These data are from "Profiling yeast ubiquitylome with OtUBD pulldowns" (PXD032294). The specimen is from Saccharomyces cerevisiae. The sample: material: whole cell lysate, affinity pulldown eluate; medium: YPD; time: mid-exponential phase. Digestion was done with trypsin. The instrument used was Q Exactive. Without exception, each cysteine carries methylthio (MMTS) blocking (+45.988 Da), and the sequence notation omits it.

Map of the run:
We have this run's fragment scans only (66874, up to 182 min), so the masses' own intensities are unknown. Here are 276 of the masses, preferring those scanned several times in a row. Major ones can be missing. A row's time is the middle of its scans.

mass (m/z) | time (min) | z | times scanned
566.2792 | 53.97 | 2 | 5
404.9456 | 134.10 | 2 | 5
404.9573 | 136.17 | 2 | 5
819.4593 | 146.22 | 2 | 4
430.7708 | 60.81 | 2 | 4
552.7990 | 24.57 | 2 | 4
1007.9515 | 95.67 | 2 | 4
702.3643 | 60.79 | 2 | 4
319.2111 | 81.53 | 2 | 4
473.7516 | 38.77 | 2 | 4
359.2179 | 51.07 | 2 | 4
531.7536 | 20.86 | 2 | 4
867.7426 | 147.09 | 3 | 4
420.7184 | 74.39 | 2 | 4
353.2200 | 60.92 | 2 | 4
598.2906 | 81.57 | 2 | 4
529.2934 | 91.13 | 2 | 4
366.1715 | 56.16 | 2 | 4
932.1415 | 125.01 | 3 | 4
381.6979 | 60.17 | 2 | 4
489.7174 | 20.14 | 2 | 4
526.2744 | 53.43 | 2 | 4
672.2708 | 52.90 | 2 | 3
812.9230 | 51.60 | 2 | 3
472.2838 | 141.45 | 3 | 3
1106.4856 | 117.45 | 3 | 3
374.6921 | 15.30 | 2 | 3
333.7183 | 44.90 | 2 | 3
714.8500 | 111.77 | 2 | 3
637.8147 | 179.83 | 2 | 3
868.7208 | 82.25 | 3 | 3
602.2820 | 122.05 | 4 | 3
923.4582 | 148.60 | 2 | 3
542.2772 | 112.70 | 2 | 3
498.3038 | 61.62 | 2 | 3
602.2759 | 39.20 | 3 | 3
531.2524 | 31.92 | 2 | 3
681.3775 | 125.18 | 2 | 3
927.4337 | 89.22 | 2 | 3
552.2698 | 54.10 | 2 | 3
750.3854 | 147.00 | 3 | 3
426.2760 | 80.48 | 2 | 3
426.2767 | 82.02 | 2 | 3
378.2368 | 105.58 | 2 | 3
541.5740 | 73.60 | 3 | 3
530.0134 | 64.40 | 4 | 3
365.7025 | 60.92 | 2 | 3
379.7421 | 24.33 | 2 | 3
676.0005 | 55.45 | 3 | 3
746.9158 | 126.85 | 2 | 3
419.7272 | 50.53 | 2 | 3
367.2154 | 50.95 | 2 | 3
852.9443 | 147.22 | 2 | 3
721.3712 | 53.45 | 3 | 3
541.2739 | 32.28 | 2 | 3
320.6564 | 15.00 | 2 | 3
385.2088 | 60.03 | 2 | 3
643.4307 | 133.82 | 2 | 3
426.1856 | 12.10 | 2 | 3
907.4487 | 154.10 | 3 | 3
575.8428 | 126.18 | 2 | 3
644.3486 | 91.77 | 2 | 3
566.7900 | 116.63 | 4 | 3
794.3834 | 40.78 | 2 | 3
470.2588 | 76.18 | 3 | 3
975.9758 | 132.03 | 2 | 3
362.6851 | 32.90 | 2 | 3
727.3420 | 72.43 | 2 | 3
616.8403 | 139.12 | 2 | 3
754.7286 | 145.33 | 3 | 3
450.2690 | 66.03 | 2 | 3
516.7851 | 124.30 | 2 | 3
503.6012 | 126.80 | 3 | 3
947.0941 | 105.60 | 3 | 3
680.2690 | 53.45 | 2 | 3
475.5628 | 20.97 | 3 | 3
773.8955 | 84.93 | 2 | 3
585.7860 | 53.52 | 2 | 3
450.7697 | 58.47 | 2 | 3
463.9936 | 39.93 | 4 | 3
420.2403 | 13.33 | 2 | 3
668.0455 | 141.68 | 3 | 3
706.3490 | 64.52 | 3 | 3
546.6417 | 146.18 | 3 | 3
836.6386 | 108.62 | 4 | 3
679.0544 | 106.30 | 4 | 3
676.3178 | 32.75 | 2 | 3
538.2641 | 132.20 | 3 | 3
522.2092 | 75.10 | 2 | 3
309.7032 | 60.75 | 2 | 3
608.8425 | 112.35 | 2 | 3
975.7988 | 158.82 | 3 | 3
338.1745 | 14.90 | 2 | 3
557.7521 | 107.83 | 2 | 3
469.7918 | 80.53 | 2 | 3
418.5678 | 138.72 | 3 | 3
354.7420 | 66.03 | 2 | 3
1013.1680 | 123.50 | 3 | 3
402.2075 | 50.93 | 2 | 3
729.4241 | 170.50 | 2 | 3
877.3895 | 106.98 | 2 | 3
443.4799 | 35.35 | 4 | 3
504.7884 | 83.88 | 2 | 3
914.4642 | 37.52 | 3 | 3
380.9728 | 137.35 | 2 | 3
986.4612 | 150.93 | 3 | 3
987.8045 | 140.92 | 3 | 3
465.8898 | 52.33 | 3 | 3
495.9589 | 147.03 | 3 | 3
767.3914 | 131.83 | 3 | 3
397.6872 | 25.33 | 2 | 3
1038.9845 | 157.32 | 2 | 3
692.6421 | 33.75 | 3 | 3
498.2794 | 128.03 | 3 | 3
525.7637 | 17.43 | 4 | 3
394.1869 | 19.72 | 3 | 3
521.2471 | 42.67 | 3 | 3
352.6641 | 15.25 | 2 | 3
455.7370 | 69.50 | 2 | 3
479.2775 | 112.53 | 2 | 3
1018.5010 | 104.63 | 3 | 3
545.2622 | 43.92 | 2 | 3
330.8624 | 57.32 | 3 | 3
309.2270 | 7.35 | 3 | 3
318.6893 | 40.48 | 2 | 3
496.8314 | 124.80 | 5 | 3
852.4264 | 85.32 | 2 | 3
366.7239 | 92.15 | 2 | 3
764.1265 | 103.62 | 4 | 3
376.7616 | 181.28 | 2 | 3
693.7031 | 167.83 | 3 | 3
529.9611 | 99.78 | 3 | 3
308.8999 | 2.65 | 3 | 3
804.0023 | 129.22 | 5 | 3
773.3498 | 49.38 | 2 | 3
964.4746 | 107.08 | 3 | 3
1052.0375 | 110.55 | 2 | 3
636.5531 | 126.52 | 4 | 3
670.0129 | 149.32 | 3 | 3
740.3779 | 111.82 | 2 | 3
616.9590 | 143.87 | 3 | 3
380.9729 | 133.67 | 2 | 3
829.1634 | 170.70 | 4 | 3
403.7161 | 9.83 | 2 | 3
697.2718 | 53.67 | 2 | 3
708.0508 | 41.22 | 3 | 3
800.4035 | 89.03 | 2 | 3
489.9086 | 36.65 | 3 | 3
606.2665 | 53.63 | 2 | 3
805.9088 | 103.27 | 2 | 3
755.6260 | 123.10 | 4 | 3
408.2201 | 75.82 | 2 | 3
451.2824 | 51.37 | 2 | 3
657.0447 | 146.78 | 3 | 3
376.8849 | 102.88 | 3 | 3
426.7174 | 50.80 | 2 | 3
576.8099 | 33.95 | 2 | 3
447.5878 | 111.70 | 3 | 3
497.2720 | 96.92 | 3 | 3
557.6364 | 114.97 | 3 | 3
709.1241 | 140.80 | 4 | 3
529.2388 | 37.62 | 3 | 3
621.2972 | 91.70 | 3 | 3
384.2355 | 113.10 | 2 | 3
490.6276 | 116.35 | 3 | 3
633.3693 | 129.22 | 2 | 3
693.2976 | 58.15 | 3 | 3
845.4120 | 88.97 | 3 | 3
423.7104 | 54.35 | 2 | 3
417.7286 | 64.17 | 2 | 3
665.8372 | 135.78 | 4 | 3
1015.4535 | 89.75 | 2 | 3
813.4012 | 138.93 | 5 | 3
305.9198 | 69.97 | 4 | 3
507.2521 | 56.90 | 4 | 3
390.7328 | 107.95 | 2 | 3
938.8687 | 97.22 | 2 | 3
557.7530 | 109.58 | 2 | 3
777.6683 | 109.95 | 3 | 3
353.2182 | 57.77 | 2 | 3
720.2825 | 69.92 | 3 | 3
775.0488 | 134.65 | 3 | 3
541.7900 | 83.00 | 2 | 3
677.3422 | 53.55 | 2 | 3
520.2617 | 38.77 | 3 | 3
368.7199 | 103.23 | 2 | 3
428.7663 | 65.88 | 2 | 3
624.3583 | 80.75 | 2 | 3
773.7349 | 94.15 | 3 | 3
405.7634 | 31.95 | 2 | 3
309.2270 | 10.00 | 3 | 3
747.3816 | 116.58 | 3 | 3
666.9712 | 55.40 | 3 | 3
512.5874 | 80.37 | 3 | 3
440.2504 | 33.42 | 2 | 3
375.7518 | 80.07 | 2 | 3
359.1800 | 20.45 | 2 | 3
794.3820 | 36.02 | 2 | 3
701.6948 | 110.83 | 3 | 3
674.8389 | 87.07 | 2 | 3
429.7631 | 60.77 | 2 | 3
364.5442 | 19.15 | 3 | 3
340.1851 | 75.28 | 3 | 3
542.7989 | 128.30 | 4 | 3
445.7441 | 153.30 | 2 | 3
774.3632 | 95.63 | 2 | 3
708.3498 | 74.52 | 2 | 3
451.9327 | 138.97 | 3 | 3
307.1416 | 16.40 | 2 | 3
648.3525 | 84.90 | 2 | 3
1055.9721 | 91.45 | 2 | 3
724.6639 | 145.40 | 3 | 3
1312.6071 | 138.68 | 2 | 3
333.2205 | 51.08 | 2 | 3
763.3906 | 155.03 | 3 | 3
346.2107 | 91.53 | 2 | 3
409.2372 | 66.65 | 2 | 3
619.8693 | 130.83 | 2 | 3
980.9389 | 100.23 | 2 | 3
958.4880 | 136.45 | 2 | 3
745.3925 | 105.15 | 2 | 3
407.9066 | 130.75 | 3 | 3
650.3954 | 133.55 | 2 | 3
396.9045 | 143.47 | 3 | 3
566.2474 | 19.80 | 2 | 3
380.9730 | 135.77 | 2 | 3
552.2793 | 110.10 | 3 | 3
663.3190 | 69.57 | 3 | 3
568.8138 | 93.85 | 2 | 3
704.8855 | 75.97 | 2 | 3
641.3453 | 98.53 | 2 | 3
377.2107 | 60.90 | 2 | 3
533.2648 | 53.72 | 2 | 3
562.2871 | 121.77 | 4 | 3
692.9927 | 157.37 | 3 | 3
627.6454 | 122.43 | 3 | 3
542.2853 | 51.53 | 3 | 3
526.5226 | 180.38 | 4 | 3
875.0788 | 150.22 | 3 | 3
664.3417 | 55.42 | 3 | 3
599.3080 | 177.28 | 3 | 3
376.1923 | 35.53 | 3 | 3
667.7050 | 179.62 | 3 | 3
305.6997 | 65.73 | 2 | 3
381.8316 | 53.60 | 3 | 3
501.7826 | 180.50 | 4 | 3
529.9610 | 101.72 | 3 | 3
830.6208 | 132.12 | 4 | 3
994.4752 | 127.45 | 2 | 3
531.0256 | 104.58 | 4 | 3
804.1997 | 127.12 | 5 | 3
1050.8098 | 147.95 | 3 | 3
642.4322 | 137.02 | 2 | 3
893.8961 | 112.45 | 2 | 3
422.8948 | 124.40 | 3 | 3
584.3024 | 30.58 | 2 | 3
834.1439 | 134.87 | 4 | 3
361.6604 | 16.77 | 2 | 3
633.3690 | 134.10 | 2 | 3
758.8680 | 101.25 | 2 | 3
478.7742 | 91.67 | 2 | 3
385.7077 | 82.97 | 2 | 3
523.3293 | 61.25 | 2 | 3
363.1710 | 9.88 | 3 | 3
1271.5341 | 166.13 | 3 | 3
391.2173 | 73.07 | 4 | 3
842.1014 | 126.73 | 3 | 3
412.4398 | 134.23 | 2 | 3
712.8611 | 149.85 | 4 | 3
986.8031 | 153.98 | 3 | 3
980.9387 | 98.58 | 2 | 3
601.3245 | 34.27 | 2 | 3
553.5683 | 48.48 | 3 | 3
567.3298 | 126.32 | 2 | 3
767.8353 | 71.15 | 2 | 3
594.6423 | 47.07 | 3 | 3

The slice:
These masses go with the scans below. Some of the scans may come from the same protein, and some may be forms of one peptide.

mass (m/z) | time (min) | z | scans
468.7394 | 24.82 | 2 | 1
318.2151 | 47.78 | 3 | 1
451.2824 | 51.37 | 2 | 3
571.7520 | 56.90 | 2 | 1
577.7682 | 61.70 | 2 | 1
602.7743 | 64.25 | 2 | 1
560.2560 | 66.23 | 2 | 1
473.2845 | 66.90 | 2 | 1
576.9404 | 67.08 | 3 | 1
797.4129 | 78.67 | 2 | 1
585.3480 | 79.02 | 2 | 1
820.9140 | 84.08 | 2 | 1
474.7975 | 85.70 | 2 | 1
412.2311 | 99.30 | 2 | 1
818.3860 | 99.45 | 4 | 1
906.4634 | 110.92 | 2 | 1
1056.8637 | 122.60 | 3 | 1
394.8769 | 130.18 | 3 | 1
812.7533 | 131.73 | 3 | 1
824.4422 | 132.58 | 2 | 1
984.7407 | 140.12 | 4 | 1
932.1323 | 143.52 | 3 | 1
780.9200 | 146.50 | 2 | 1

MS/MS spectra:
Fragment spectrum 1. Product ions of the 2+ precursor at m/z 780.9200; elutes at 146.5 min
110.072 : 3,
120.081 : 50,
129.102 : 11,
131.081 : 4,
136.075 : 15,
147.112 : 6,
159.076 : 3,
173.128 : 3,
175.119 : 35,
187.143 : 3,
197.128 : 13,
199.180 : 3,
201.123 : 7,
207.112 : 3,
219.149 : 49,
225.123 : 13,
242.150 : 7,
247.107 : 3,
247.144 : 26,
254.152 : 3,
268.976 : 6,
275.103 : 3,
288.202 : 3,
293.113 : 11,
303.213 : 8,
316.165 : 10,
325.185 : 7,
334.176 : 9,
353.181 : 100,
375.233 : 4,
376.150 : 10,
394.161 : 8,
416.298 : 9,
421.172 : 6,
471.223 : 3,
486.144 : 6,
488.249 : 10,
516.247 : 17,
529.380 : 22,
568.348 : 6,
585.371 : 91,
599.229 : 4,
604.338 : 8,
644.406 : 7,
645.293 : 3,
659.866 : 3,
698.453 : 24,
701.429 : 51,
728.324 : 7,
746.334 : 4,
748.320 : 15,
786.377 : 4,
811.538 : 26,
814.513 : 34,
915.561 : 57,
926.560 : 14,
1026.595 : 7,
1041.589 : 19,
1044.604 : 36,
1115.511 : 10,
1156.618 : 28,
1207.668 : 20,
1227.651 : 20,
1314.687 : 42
Peak annotations: y_1 +R (175.12), y_2 +I (288.20), y_3 +S (375.23), y_5 +PL (585.37), y_6 +L (698.45), y_7 +L (811.54), y_8 +D (926.56), y_9 +D (1041.59), y_10 +D (1156.62), y_11 +A (1227.65), y_12 +S (1314.69), b_2 +VF (247.14), b_3 +S (334.18), y_5-NH3 (568.35), b_3-H2O (316.17), a_2 (219.15), int. SA-CO (131.08), int. SA (159.08), int. LS-CO (173.13), int. LS (201.12), int. FSAD (421.17), Imm-F (120.08)
Putative peptide: VFSADDDLLPLSIR [secure]
From: Serine/threonine-protein kinase PSK2 (PSK2, Q08217)

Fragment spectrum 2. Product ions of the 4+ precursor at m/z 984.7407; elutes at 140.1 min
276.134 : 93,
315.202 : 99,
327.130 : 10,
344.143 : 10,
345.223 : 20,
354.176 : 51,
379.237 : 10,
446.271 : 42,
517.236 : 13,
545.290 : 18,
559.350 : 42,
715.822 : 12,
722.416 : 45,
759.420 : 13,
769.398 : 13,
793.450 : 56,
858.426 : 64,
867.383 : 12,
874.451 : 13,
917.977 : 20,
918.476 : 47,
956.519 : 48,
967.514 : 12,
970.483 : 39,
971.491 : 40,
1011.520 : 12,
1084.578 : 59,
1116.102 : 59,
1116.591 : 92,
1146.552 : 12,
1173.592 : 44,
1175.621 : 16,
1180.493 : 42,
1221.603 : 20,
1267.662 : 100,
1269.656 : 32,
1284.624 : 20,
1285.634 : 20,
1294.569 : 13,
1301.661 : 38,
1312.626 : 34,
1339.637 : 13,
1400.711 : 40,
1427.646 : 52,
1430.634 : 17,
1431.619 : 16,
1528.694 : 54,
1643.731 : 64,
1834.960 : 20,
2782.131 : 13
Peak annotations: y_3 +PAK (315.20), y_5 +TE (545.29), y_7 +TI (759.42), y_8 +D (874.45), y_10 +EL (1116.59), y_11 +G (1173.59), y_12 +Q (1301.66), y_13 +V (1400.71), y_14++ +H (769.40), y_17 +PSL (1834.96), y_17++ (917.98), y_18++ +V (967.51), y_21++ +PIS (1116.10), b_2 +FQ (276.13), y_12-NH3 (1284.62), y_22-H2O++ (1175.62), int. QPQ (354.18), int. PQQY (517.24), y_12-NH3 iso1 (1285.63)
Putative peptide: FQPQQYQEQYDLHPISVPSLHVQGELDTITEPAK [probable]
From: Family of serine hydrolases 2 (FSH2, Q05015)

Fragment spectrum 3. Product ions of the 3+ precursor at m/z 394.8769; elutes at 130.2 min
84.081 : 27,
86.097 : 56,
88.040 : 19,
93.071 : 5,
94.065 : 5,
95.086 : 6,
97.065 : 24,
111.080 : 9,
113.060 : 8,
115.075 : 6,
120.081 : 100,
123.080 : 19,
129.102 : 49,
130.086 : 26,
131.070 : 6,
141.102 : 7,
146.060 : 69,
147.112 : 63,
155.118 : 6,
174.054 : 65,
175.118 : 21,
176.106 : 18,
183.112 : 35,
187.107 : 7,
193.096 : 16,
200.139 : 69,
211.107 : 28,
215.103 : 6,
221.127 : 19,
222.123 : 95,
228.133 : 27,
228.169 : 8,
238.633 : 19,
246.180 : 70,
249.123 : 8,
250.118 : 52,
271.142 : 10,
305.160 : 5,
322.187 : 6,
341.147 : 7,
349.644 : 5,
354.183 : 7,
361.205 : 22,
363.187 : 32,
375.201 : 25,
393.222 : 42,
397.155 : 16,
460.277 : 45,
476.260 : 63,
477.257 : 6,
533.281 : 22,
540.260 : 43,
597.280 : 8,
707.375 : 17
Peak annotations: -
Putative peptide: no confident match

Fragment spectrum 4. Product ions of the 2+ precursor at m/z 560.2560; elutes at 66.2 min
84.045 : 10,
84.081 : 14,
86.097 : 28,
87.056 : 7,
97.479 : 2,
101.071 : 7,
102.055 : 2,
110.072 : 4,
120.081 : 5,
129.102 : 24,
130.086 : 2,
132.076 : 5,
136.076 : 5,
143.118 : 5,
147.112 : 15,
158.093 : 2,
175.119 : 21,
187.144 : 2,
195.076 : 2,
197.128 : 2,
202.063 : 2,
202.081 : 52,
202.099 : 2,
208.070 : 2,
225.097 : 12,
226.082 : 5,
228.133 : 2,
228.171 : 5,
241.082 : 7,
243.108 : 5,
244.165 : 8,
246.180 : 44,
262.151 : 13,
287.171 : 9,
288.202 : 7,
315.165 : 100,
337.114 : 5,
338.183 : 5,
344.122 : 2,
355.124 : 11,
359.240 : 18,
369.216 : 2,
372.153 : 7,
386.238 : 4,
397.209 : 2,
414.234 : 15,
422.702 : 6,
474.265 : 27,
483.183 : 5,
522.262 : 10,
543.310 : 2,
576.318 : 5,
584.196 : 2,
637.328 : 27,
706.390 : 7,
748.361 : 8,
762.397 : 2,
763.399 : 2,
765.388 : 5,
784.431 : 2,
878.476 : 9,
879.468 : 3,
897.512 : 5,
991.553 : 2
Peak annotations: y_1 +R (175.12), y_2 +L (288.20), y_3 +A (359.24), y_4 +D (474.27), y_5 +Y (637.33), y_6 +Q (765.39), b_2 +[Gln->pyro-Glu]-QE (241.08), b_3 +N (355.12), b_4 +Q (483.18), y_1-NH3 (158.09), y_6-NH3 (748.36), b_3-H2O (337.11), a_1 (84.05), int. ENQ (372.15), Imm-L/I (86.10), Imm-N (87.06), Imm-Q (101.07), Imm-E (102.06), Imm-Y (136.08)
Putative peptide: [Gln->pyro-Glu]-QENQYDALR [secure]
From: Flavohemoprotein (YHB1, P39676)

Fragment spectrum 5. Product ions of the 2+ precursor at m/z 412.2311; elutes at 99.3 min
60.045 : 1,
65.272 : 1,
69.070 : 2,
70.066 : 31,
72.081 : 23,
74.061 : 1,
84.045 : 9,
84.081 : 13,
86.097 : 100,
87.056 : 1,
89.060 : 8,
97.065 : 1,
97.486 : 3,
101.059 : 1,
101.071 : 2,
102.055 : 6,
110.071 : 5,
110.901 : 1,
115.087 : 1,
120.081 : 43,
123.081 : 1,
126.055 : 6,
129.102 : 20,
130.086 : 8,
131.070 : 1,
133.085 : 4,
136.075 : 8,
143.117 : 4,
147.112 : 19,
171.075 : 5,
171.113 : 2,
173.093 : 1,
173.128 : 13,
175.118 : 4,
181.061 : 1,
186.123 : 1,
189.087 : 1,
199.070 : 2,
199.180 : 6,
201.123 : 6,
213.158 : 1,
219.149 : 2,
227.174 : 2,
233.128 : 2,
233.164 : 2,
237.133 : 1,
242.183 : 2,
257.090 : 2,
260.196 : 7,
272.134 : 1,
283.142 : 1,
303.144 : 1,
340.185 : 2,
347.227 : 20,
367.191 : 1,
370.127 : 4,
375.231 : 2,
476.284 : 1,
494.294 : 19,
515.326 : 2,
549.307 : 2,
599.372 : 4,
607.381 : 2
Peak annotations: y_1 +K (147.11), y_2 +L (260.20), y_3 +S (347.23), y_4 +F (494.29), y_5 +L (607.38), y_1-H2O (129.10), y_1-NH3 (130.09), y_2-H2O (242.18), y_4-H2O (476.28), b_2-H2O (199.07), a_1 (102.06), a_2 (189.09), int. SL-CO (173.13), int. SL (201.12), Imm-S (60.05), Imm-E-H2O (84.05), Imm-K-NH3 (84.08), Imm-L/I (86.10), Imm-F (120.08)
Putative peptide: ESLFSLK [probable]
From: GID complex subunit 7 (GID7, P25569)

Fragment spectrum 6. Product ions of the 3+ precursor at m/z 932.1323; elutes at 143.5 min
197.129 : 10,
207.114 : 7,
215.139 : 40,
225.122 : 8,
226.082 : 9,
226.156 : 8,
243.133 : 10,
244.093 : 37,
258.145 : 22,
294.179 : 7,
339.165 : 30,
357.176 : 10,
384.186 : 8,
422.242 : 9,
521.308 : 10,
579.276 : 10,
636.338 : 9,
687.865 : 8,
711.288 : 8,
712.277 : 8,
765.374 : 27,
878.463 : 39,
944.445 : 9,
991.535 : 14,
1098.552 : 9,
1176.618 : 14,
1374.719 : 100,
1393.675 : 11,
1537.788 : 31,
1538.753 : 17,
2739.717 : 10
Peak annotations: y_2 +FK (294.18), y_4 +GA (422.24), y_5 +V (521.31), y_6 +D (636.34), y_7 +E (765.37), y_8 +I (878.46), y_9 +L (991.54), y_11 +GQ (1176.62), y_13 +PT (1374.72), y_13++ (687.87), y_14 +Y (1537.79), b_2 +EL (243.13), b_3 +N (357.18), b_2-H2O (225.12), b_3-H2O (339.17), b_6-H2O (711.29), b_6-NH3 (712.28), a_2 (215.14), int. NE-H2O (226.08), int. NE (244.09), int. PTGQ (384.19)
Putative peptide: ELNENELDTAKYPTGQLIEDVGAFK [secure]
From: A-factor-processing enzyme (STE23, Q06010)

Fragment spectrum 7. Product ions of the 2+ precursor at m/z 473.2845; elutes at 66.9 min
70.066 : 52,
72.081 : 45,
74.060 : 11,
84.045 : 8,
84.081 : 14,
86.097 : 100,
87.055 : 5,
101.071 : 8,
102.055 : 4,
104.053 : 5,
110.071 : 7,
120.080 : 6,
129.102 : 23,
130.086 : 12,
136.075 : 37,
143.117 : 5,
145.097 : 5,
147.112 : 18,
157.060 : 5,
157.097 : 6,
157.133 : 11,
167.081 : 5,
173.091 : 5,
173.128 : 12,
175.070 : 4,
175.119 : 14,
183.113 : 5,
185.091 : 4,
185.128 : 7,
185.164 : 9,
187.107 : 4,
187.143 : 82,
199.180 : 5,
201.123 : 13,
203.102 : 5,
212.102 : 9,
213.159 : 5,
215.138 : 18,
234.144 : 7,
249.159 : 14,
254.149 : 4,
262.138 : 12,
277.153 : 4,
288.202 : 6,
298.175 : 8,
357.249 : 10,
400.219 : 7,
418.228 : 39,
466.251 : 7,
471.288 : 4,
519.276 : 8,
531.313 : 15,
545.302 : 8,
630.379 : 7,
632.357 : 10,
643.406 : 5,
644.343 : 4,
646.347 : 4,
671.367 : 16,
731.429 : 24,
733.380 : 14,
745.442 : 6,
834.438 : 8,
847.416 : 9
Peak annotations: y_1 +K (147.11), y_2 +S (234.14), y_4 +PS (418.23), y_5 +L (531.31), y_6 +V (630.38), y_7 +T (731.43), b_2 +TL (215.14), y_1-H2O (129.10), y_1-NH3 (130.09), y_4-H2O (400.22), b_3-H2O (298.18), a_1 (74.06), a_2 (187.14), int. SS-H2O (157.06), int. PS-CO (157.10), int. PS-H2O (167.08), int. TV-CO (173.13), int. SS (175.07), int. TV-H2O (183.11), int. PS (185.09), int. VL-CO (185.16), int. TV (201.12), int. VL (213.16), Imm-P (70.07), Imm-V (72.08), Imm-K-NH3 (84.08), Imm-L/I (86.10)
Putative peptide: TLTVLPSSK [secure]
From: GTPase-GDP dissociation stimulator BEM4 (BEM4, P39011)

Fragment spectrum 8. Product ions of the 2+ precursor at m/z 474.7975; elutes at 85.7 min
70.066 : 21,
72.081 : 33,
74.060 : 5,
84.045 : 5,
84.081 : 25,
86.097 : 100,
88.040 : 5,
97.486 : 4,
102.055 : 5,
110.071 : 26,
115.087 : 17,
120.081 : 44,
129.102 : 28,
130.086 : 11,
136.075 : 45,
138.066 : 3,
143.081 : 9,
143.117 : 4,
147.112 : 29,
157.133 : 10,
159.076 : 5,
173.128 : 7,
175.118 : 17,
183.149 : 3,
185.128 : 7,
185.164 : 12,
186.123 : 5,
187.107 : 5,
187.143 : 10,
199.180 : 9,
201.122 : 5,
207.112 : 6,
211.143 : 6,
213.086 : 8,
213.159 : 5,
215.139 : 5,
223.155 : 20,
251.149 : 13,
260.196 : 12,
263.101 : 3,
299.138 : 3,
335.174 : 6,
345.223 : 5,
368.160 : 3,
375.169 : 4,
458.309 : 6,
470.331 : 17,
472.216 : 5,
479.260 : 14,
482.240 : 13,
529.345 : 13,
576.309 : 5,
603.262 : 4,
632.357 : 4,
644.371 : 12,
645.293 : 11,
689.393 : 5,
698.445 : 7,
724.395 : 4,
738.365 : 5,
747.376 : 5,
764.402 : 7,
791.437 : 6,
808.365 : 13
Peak annotations: y_1 +K (147.11), y_2 +L (260.20), y_4 +PI (470.33), y_6 +LD (698.45), b_2 +HI (251.15), b_4 +LD (479.26), b_5 +P (576.31), b_6 +I (689.39), y_1-H2O (129.10), y_1-NH3 (130.09), a_2 (223.16), Imm-P (70.07), Imm-K-NH3 (84.08), Imm-L/I (86.10), Imm-D (88.04), Imm-H (110.07)
Putative peptide: HILDPILK [secure]
From: Cruciform cutting endonuclease 1, mitochondrial (CCE1, Q03702)

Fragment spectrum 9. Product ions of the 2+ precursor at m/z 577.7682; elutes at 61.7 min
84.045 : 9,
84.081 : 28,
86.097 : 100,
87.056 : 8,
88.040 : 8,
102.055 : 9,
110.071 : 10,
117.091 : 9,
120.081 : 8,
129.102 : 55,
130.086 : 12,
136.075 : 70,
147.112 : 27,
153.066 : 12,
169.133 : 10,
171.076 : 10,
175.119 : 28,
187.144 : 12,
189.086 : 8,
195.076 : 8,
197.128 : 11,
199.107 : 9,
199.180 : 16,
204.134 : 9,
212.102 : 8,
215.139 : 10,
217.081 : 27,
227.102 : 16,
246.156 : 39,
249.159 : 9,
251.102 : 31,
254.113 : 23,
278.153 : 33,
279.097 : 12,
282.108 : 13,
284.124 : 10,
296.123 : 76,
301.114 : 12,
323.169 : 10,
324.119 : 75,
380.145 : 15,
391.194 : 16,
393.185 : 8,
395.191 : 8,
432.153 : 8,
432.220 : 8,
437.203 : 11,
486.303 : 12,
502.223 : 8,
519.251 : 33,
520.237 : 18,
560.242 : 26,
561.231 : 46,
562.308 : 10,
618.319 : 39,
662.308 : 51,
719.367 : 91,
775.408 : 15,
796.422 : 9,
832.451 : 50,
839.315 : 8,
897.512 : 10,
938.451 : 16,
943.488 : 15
Peak annotations: y_1 +R (175.12), y_2 +A (246.16), y_4 +AD (432.22), y_6 +TE (662.31), y_8 +YL (938.45), b_2 +TD (217.08), b_3 +Y (380.15), a_2 (189.09), Imm-E-H2O (84.05), Imm-L/I (86.10), Imm-D (88.04), Imm-E (102.06), Imm-Y (136.08)
Putative peptide: TDYLTEADAR [secure]
From: Mitochondrial ATPase complex subunit ATP10 (ATP10, P18496)

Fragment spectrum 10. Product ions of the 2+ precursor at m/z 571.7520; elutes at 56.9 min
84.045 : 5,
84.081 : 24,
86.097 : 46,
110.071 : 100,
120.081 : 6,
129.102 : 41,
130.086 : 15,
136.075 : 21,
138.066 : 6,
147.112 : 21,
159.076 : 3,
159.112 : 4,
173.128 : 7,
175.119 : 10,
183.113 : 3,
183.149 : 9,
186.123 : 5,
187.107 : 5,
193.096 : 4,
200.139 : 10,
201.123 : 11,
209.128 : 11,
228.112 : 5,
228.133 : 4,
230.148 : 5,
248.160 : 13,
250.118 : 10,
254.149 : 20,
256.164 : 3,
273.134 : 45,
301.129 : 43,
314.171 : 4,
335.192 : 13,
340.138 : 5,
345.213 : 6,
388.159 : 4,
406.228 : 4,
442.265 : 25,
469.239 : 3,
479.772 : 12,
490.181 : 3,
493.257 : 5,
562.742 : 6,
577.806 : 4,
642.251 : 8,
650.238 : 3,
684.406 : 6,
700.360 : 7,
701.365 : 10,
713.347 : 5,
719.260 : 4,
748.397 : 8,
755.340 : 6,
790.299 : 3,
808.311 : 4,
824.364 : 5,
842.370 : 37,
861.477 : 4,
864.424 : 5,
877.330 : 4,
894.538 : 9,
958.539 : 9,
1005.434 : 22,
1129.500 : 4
Peak annotations: y_1 +K (147.11), y_2 +T (248.16), y_3 +S (335.19), y_4 +A (406.23), y_5 +S (493.26), y_6 +C (642.25), y_7 +L (755.34), y_8 +S (842.37), y_9 +Y (1005.43), b_2 +HY (301.13), b_3 +S (388.16), b_5 +LC (650.24), b_7 +SA (808.31), y_1-H2O (129.10), y_1-NH3 (130.09), y_2-H2O (230.15), y_8-H2O (824.36), b_6-H2O (719.26), b_7-H2O (790.30), b_8-H2O (877.33), a_2 (273.13), parent-H2O++ (562.74), int. SA (159.08), int. SL-CO (173.13), int. SL-H2O (183.11), int. SL (201.12), Imm-K-NH3 (84.08), Imm-L/I (86.10), Imm-H (110.07), Imm-Y (136.08)
Putative peptide: HYSLCSASTK [secure]
From: Flavohemoprotein (YHB1, P39676)

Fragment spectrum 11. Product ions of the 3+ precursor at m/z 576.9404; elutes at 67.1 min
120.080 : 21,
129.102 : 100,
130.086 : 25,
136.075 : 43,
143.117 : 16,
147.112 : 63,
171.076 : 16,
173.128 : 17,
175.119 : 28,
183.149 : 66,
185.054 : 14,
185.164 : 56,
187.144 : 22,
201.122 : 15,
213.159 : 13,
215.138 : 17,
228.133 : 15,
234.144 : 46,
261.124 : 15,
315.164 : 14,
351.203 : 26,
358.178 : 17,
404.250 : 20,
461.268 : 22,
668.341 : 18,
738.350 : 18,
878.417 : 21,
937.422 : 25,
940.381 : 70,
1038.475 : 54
Peak annotations: -
Putative peptide: no reliable match

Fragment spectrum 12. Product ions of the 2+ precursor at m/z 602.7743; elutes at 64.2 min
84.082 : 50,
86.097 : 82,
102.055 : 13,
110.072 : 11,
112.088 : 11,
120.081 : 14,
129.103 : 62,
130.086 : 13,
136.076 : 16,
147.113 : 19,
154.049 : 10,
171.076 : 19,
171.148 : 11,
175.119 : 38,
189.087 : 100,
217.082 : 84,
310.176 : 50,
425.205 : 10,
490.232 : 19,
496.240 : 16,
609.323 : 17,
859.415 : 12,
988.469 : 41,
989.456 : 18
Peak annotations: y_1 +K (147.11), y_2 +Y (310.18), y_3 +D (425.21), y_4 +A (496.24), y_5 +I (609.32), y_7 +SY (859.42), y_8 +E (988.47), b_2 +SE (217.08), y_1-H2O (129.10), y_1-NH3 (130.09), a_2 (189.09), Imm-K-NH3 (84.08), Imm-L/I (86.10), Imm-E (102.06), Imm-Y (136.08)
Putative peptide: SEESYIADYK [secure]
From: Bud site selection protein 4 (BUD4, P47136)

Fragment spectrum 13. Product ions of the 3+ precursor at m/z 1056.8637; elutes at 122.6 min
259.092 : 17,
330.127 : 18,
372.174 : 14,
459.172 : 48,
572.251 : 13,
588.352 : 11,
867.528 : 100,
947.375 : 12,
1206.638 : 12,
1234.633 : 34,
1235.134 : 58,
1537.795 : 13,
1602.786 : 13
Peak annotations: y_8 (867.53), y_22++ (1234.63), b_3 +AEE (330.13), b_4 +E (459.17), b_5 +I (572.25), int. EE (259.09), int. EEI (372.17), y_22++ iso1 (1235.13)
Putative peptide: AEEEIEPM[Oxidation]TQQETDGLKQDIPPLLAQTK [uncertain]
From: Bud site selection protein 4 (BUD4, P47136), if the peptide is right

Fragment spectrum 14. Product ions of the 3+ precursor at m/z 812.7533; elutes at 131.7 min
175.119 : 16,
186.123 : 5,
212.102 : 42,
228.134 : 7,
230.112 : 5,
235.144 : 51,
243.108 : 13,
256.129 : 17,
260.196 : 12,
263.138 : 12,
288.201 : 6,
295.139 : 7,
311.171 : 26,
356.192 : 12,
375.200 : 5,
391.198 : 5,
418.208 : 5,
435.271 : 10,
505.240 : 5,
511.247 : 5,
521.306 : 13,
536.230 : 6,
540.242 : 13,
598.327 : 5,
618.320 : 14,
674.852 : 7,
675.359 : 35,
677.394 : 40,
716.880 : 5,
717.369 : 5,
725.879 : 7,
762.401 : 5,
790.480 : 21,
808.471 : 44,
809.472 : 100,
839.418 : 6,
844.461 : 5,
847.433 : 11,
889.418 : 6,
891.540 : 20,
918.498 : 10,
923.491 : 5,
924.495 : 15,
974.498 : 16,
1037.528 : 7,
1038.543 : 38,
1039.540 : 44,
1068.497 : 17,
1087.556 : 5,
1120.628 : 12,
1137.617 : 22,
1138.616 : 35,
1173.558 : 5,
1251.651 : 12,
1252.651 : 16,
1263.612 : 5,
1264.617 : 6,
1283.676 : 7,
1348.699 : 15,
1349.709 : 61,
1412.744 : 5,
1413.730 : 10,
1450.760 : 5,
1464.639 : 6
Peak annotations: y_2 +LK (260.20), y_4 +NF (521.31), y_6 +GV (677.39), y_7 +L (790.48), y_8 +T (891.54), y_10 +TQ (1120.63), y_11 +Y (1283.68), y_12 +E (1412.74), y_18++ (1087.56), b_2 +YV (263.14), b_3 +Q (391.20), b_4 +N (505.24), b_5 +I (618.32), y_13-NH3++ (762.40), a_2 (235.14), int. QNI (356.19), int. NFL (375.20), int. GVNF (418.21), int. YDKE (536.23)
Putative peptide: YVQNIYDKEYTQTLGVNFLK [secure]
From: Protein TEM1 (TEM1, P38987)

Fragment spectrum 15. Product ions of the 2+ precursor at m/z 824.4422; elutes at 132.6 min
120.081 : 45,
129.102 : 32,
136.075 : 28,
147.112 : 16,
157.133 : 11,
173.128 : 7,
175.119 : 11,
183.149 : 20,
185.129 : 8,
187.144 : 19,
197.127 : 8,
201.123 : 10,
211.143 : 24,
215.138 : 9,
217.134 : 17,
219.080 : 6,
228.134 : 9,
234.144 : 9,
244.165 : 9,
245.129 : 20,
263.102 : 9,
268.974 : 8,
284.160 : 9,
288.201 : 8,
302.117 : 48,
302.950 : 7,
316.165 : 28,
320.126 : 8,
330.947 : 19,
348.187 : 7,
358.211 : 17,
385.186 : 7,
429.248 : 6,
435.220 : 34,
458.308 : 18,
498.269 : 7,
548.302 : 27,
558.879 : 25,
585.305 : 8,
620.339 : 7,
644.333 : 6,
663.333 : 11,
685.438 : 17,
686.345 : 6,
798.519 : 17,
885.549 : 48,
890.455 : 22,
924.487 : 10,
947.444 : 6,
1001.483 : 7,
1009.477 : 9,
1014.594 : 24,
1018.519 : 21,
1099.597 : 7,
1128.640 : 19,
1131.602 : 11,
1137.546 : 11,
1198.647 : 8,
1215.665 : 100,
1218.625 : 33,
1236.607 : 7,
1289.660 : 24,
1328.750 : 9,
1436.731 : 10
Peak annotations: y_1 +R (175.12), y_2 +L (288.20), y_4 +GL (458.31), y_6 +NL (685.44), y_7 +L (798.52), y_8 +S (885.55), y_9 +E (1014.59), y_10 +N (1128.64), y_11 +S (1215.67), y_12 +I (1328.75), b_2 +MS (219.08), b_3 +T (320.13), y_11-NH3 (1198.65), b_3-H2O (302.12)
Putative peptide: MSTISNESLNLGLLR [secure]
From: Bud site selection protein 4 (BUD4, P47136)
Looks chimeric with: LPFASLQNLDISNSK, charge 2, m/z 823.94; its peaks: y_1 (147.11), b_2 (211.14), y_2 (234.14), y_3 (348.19), b_3 (358.21), b_4 (429.25), y_4 (435.22), y_5 (548.30), y_6 (663.33), y_8 (890.46), y_9 (1018.52), y_10 (1131.60), y_11 (1218.63), y_12 (1289.66), y_13 (1436.73)

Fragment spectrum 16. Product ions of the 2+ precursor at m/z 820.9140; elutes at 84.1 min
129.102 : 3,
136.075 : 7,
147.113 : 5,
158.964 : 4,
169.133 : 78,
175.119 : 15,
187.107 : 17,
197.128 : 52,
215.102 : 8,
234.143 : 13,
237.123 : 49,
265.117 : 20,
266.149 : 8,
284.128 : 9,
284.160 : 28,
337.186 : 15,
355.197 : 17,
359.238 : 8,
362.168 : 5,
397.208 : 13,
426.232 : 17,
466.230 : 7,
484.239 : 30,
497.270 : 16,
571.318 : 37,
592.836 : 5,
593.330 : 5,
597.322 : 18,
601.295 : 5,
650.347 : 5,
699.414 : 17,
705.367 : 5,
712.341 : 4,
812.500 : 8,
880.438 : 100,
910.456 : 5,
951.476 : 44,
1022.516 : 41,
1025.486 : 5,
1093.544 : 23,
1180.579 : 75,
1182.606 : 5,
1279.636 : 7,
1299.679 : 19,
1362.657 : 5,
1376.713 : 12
Peak annotations: y_1 +K (147.11), y_2 +S (234.14), y_3 +Y (397.21), y_4 +S (484.24), y_5 +I (597.32), y_6 +D (712.34), y_8 +PA (880.44), y_9 +A (951.48), y_10 +A (1022.52), y_11 +A (1093.54), y_12 +S (1180.58), y_13 +V (1279.64), y_14 +P (1376.71), b_2 +TY (265.12), b_3 +P (362.17), y_1-H2O (129.10), y_4-H2O (466.23), b_6-H2O (601.30), a_2 (237.12), int. PV-CO (169.13), int. VS (187.11), int. PV (197.13), int. PVS-H2O (266.15), int. PVS (284.16), int. PVSA (355.20), int. PVSAA (426.23), int. PVSAAA (497.27), Imm-Y (136.08)
Putative peptide: TYPVSAAAPADISYSK [secure]
From: Serine/threonine-protein kinase PSK2 (PSK2, Q08217)

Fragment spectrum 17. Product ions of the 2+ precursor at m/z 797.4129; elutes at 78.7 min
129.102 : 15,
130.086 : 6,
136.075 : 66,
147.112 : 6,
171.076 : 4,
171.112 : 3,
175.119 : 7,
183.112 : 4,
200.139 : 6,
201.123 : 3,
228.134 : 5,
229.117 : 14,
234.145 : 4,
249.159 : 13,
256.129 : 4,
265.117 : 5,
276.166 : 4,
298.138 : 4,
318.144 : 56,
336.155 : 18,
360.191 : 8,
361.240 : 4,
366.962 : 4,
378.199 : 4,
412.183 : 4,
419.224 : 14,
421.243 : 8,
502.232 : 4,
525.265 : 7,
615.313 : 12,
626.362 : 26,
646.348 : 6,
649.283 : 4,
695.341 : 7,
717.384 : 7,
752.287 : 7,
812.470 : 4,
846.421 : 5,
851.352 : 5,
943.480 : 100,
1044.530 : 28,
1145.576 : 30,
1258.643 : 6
Peak annotations: y_1 +K (147.11), y_4 +GSQ (419.22), y_6 +NI (646.35), y_7 +A (717.38), y_8 +E (846.42), y_9 +P (943.48), y_10 +T (1044.53), y_11 +T (1145.58), y_12 +L (1258.64), b_3 +ATY (336.16), y_1-H2O (129.10), y_1-NH3 (130.09), b_3-H2O (318.14), int. IG (171.11), int. NI-CO (200.14), int. NI (228.13), int. TY (265.12), int. PEA (298.14), int. TYL-H2O (360.19), int. TYL (378.20), int. PEAN (412.18), int. PEANI (525.27), Imm-Y (136.08)
Putative peptide: ATYLTTPEANIGSQK [secure]
From: Serine/threonine-protein kinase PSK2 (PSK2, Q08217)

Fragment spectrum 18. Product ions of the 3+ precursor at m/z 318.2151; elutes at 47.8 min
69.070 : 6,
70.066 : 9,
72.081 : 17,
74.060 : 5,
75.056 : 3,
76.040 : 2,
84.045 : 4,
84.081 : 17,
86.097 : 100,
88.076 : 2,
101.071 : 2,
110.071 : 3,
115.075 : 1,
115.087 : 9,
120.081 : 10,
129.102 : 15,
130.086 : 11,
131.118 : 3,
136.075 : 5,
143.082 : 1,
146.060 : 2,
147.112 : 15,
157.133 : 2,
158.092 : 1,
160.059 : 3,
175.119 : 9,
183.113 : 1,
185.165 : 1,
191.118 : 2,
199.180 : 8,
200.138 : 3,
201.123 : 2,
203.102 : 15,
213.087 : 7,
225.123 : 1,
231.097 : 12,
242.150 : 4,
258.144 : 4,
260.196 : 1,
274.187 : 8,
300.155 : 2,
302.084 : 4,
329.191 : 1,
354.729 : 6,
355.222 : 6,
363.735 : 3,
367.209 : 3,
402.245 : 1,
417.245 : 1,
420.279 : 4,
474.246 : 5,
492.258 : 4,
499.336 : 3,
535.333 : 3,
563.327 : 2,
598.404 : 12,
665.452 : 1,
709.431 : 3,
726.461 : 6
Peak annotations: y_1 +K (147.11), y_1++ (74.06), y_4 +RPV (499.34), y_5 +V (598.40), y_5+++ (200.14), y_6 +Q (726.46), y_6++ (363.74), y_7++ +I (420.28), y_1-H2O (129.10), y_1-NH3 (130.09), y_6-NH3 (709.43), y_6-NH3++ (355.22), a_2 (199.18), int. IQ (242.15), Imm-P (70.07), Imm-V (72.08), Imm-Q-NH3 (84.05), Imm-K-NH3 (84.08), Imm-L/I (86.10), Imm-Q (101.07)
Putative peptide: IIQVRPVK [secure]
From: A-factor-processing enzyme (STE23, Q06010)

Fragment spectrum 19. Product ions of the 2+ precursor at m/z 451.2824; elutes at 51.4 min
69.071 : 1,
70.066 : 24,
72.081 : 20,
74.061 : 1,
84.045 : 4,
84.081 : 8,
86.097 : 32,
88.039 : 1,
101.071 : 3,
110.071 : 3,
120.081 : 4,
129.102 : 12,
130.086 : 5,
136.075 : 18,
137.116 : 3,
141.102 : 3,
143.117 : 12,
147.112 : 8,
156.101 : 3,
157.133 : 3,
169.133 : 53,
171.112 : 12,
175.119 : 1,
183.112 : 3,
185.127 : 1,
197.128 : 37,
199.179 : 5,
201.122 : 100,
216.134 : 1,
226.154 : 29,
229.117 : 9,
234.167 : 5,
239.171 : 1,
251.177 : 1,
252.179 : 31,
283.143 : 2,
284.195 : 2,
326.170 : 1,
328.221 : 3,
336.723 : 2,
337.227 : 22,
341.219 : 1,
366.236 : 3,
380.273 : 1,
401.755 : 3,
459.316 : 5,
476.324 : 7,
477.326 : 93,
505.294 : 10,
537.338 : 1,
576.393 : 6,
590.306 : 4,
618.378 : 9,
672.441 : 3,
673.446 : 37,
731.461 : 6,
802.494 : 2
Peak annotations: y_1 +K (147.11), y_3 +RW[Oxidation] (505.29), y_4 +L (618.38), y_5 +I (731.46), y_5++ (366.24), b_2 +GL (171.11), b_3 +I (284.20), y_1-H2O (129.10), y_1-NH3 (130.09), a_2 (143.12), Imm-K-NH3 (84.08), Imm-L/I (86.10)
Putative peptide: GLILRW[Oxidation]K [uncertain]
From: Phospholipid-transporting ATPase accessory subunit CRF1 (YNR048W, P53740), if the peptide is right

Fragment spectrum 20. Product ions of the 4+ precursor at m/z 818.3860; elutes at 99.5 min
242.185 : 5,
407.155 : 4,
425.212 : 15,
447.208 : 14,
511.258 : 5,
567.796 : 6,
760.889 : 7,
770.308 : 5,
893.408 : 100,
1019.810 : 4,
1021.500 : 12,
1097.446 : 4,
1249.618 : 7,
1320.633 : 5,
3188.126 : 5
Peak annotations: y_3 +YSR (425.21), y_7 (893.41), y_7++ (447.21), y_8 +K (1021.50), y_8++ (511.26), y_9++ +I (567.80), y_10 +D (1249.62), y_11 +A (1320.63), y_13++ +SL (760.89), int. IK (242.19), int. YNE (407.16)
Putative peptide: SQYNEYEEKHDDIVSLADIKPQQDYSR [probable]
From: Serine/threonine-protein kinase PSK2 (PSK2, Q08217)

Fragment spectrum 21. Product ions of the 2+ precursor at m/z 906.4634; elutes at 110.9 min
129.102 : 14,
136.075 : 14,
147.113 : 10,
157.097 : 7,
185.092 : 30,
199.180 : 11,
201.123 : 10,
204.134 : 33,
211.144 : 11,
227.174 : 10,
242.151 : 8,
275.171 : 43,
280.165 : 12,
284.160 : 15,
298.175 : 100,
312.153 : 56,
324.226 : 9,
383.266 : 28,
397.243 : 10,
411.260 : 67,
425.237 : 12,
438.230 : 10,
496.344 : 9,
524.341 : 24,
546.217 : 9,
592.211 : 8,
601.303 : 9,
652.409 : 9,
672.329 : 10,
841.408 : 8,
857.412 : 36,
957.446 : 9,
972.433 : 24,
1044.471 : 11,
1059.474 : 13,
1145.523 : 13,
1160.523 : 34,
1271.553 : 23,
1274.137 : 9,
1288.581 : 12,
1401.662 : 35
Peak annotations: -
Putative peptide: unknown

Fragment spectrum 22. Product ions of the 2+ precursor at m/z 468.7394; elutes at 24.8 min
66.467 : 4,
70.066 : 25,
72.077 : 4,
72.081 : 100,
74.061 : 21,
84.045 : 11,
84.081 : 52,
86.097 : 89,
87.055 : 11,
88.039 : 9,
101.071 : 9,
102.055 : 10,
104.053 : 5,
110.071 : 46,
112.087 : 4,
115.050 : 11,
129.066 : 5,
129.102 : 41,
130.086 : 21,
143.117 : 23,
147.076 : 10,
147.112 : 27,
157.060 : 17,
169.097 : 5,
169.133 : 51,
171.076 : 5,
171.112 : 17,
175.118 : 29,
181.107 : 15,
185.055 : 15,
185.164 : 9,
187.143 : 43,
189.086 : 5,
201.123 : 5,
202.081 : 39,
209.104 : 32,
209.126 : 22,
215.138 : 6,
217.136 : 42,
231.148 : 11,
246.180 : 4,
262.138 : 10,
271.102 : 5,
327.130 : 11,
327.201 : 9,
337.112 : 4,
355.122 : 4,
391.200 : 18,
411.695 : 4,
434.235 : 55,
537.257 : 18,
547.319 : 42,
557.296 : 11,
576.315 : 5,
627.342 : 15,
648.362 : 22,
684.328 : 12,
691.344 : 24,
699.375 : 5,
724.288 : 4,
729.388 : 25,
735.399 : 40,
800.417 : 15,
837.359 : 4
Peak annotations: y_1 +R (175.12), y_4 +STA (434.24), y_5 +I (547.32), y_6 +T (648.36), y_7 +S (735.40), b_2 +SN (202.08), b_2-NH3 (185.06), b_3-H2O (271.10), Imm-T (74.06), Imm-L/I (86.10), Imm-N (87.06), Imm-R-NH3 (112.09)
Putative peptide: SNSTISTAR [secure]
From: Growth regulation protein (WHI2, P12611)

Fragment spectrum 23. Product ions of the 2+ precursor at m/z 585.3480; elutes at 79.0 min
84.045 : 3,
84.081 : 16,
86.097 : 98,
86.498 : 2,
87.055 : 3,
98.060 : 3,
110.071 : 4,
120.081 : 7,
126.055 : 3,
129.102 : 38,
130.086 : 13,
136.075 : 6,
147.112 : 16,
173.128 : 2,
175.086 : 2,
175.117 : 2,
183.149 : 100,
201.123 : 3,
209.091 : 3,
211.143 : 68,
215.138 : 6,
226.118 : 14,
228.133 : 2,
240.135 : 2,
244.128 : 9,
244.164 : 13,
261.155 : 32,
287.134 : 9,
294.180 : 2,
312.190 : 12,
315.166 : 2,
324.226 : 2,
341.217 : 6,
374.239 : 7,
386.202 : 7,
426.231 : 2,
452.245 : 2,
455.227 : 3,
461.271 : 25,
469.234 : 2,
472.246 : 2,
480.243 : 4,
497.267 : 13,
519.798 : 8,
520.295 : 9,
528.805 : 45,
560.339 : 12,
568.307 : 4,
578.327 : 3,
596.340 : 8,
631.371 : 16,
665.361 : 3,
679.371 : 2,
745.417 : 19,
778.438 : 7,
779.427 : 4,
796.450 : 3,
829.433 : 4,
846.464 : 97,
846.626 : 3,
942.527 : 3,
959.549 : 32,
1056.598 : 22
Peak annotations: y_1 +K (147.11), y_2 +N (261.16), y_3 +I (374.24), y_4 +S (461.27), y_5 +V (560.34), y_6 +A (631.37), y_7 +N (745.42), y_8 +T (846.46), y_9 +I (959.55), y_10 +P (1056.60), y_10++ (528.81), b_2 +IP (211.14), b_3 +I (324.23), b_8 (796.45), y_1-H2O (129.10), y_1-NH3 (130.09), y_2-NH3 (244.13), y_8-NH3 (829.43), y_9-NH3 (942.53), y_10-H2O++ (519.80), y_10-NH3++ (520.30), b_8-H2O (778.44), b_8-NH3 (779.43), a_2 (183.15), int. SI-CO (173.13), int. SI (201.12), int. IT (215.14), int. IN (228.13), int. TNA (287.13), int. PIT-H2O (294.18), int. PIT (312.19), int. SIN (315.17), int. TNAV (386.20), int. PITN (426.23), int. PITNA (497.27), int. PITNAV (596.34), Imm-K-NH3 (84.08), Imm-L/I (86.10), Imm-N (87.06)
Putative peptide: IPITNAVSINK [secure]
From: Bud site selection protein 4 (BUD4, P47136)

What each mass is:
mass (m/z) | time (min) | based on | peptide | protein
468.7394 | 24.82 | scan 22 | SNSTISTAR | WHI2
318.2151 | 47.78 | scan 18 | IIQVRPVK | STE23
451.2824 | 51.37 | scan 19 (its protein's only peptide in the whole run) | GLILRW[Oxidation]K (only a guess) | YNR048W, if the peptide is right (rests on one peptide)
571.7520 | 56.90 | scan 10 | HYSLCSASTK | YHB1
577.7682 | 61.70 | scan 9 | TDYLTEADAR | ATP10
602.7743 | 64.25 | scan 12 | SEESYIADYK | BUD4
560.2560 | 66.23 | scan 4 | [Gln->pyro-Glu]-QENQYDALR | YHB1
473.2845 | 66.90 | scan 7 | TLTVLPSSK | BEM4
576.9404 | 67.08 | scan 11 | unassigned | -
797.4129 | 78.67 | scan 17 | ATYLTTPEANIGSQK | PSK2
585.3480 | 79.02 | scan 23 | IPITNAVSINK | BUD4
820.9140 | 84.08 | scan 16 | TYPVSAAAPADISYSK | PSK2
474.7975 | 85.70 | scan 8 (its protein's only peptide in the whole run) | HILDPILK | CCE1 (rests on one peptide)
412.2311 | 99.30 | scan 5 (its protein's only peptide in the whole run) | ESLFSLK | GID7 (rests on one peptide)
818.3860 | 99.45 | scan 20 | SQYNEYEEKHDDIVSLADIKPQQDYSR | PSK2
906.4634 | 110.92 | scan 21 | unassigned | -
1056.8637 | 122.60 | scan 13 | AEEEIEPM[Oxidation]TQQETDGLKQDIPPLLAQTK (uncertain) | BUD4, if the peptide is right
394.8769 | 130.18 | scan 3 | unassigned | -
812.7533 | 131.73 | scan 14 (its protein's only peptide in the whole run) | YVQNIYDKEYTQTLGVNFLK | TEM1 (rests on one peptide)
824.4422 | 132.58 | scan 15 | MSTISNESLNLGLLR | BUD4
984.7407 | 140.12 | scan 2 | FQPQQYQEQYDLHPISVPSLHVQGELDTITEPAK | FSH2
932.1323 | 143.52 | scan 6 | ELNENELDTAKYPTGQLIEDVGAFK | STE23
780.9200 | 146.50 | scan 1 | VFSADDDLLPLSIR | PSK2

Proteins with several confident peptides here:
- Scans 1, 16, 17 and 20: 4 peptides of Serine/threonine-protein kinase PSK2 (PSK2, Q08217). These scans cover residues 2-17, 249-275, 470-483 and 819-833 of its 1101 residues.
- Scans 4 and 10: 2 peptides of Flavohemoprotein (YHB1, P39676). These scans cover residues 199-217 of its 399 residues.
- Scans 6 and 18: 2 peptides of A-factor-processing enzyme (STE23, Q06010). These scans cover residues 311-318 and 973-997 of its 1027 residues.
- Scans 12, 15 and 23: 3 peptides of Bud site selection protein 4 (BUD4, P47136). These scans cover residues 74-88, 207-217 and 422-431 of its 1447 residues. Scan 13 may belong here too.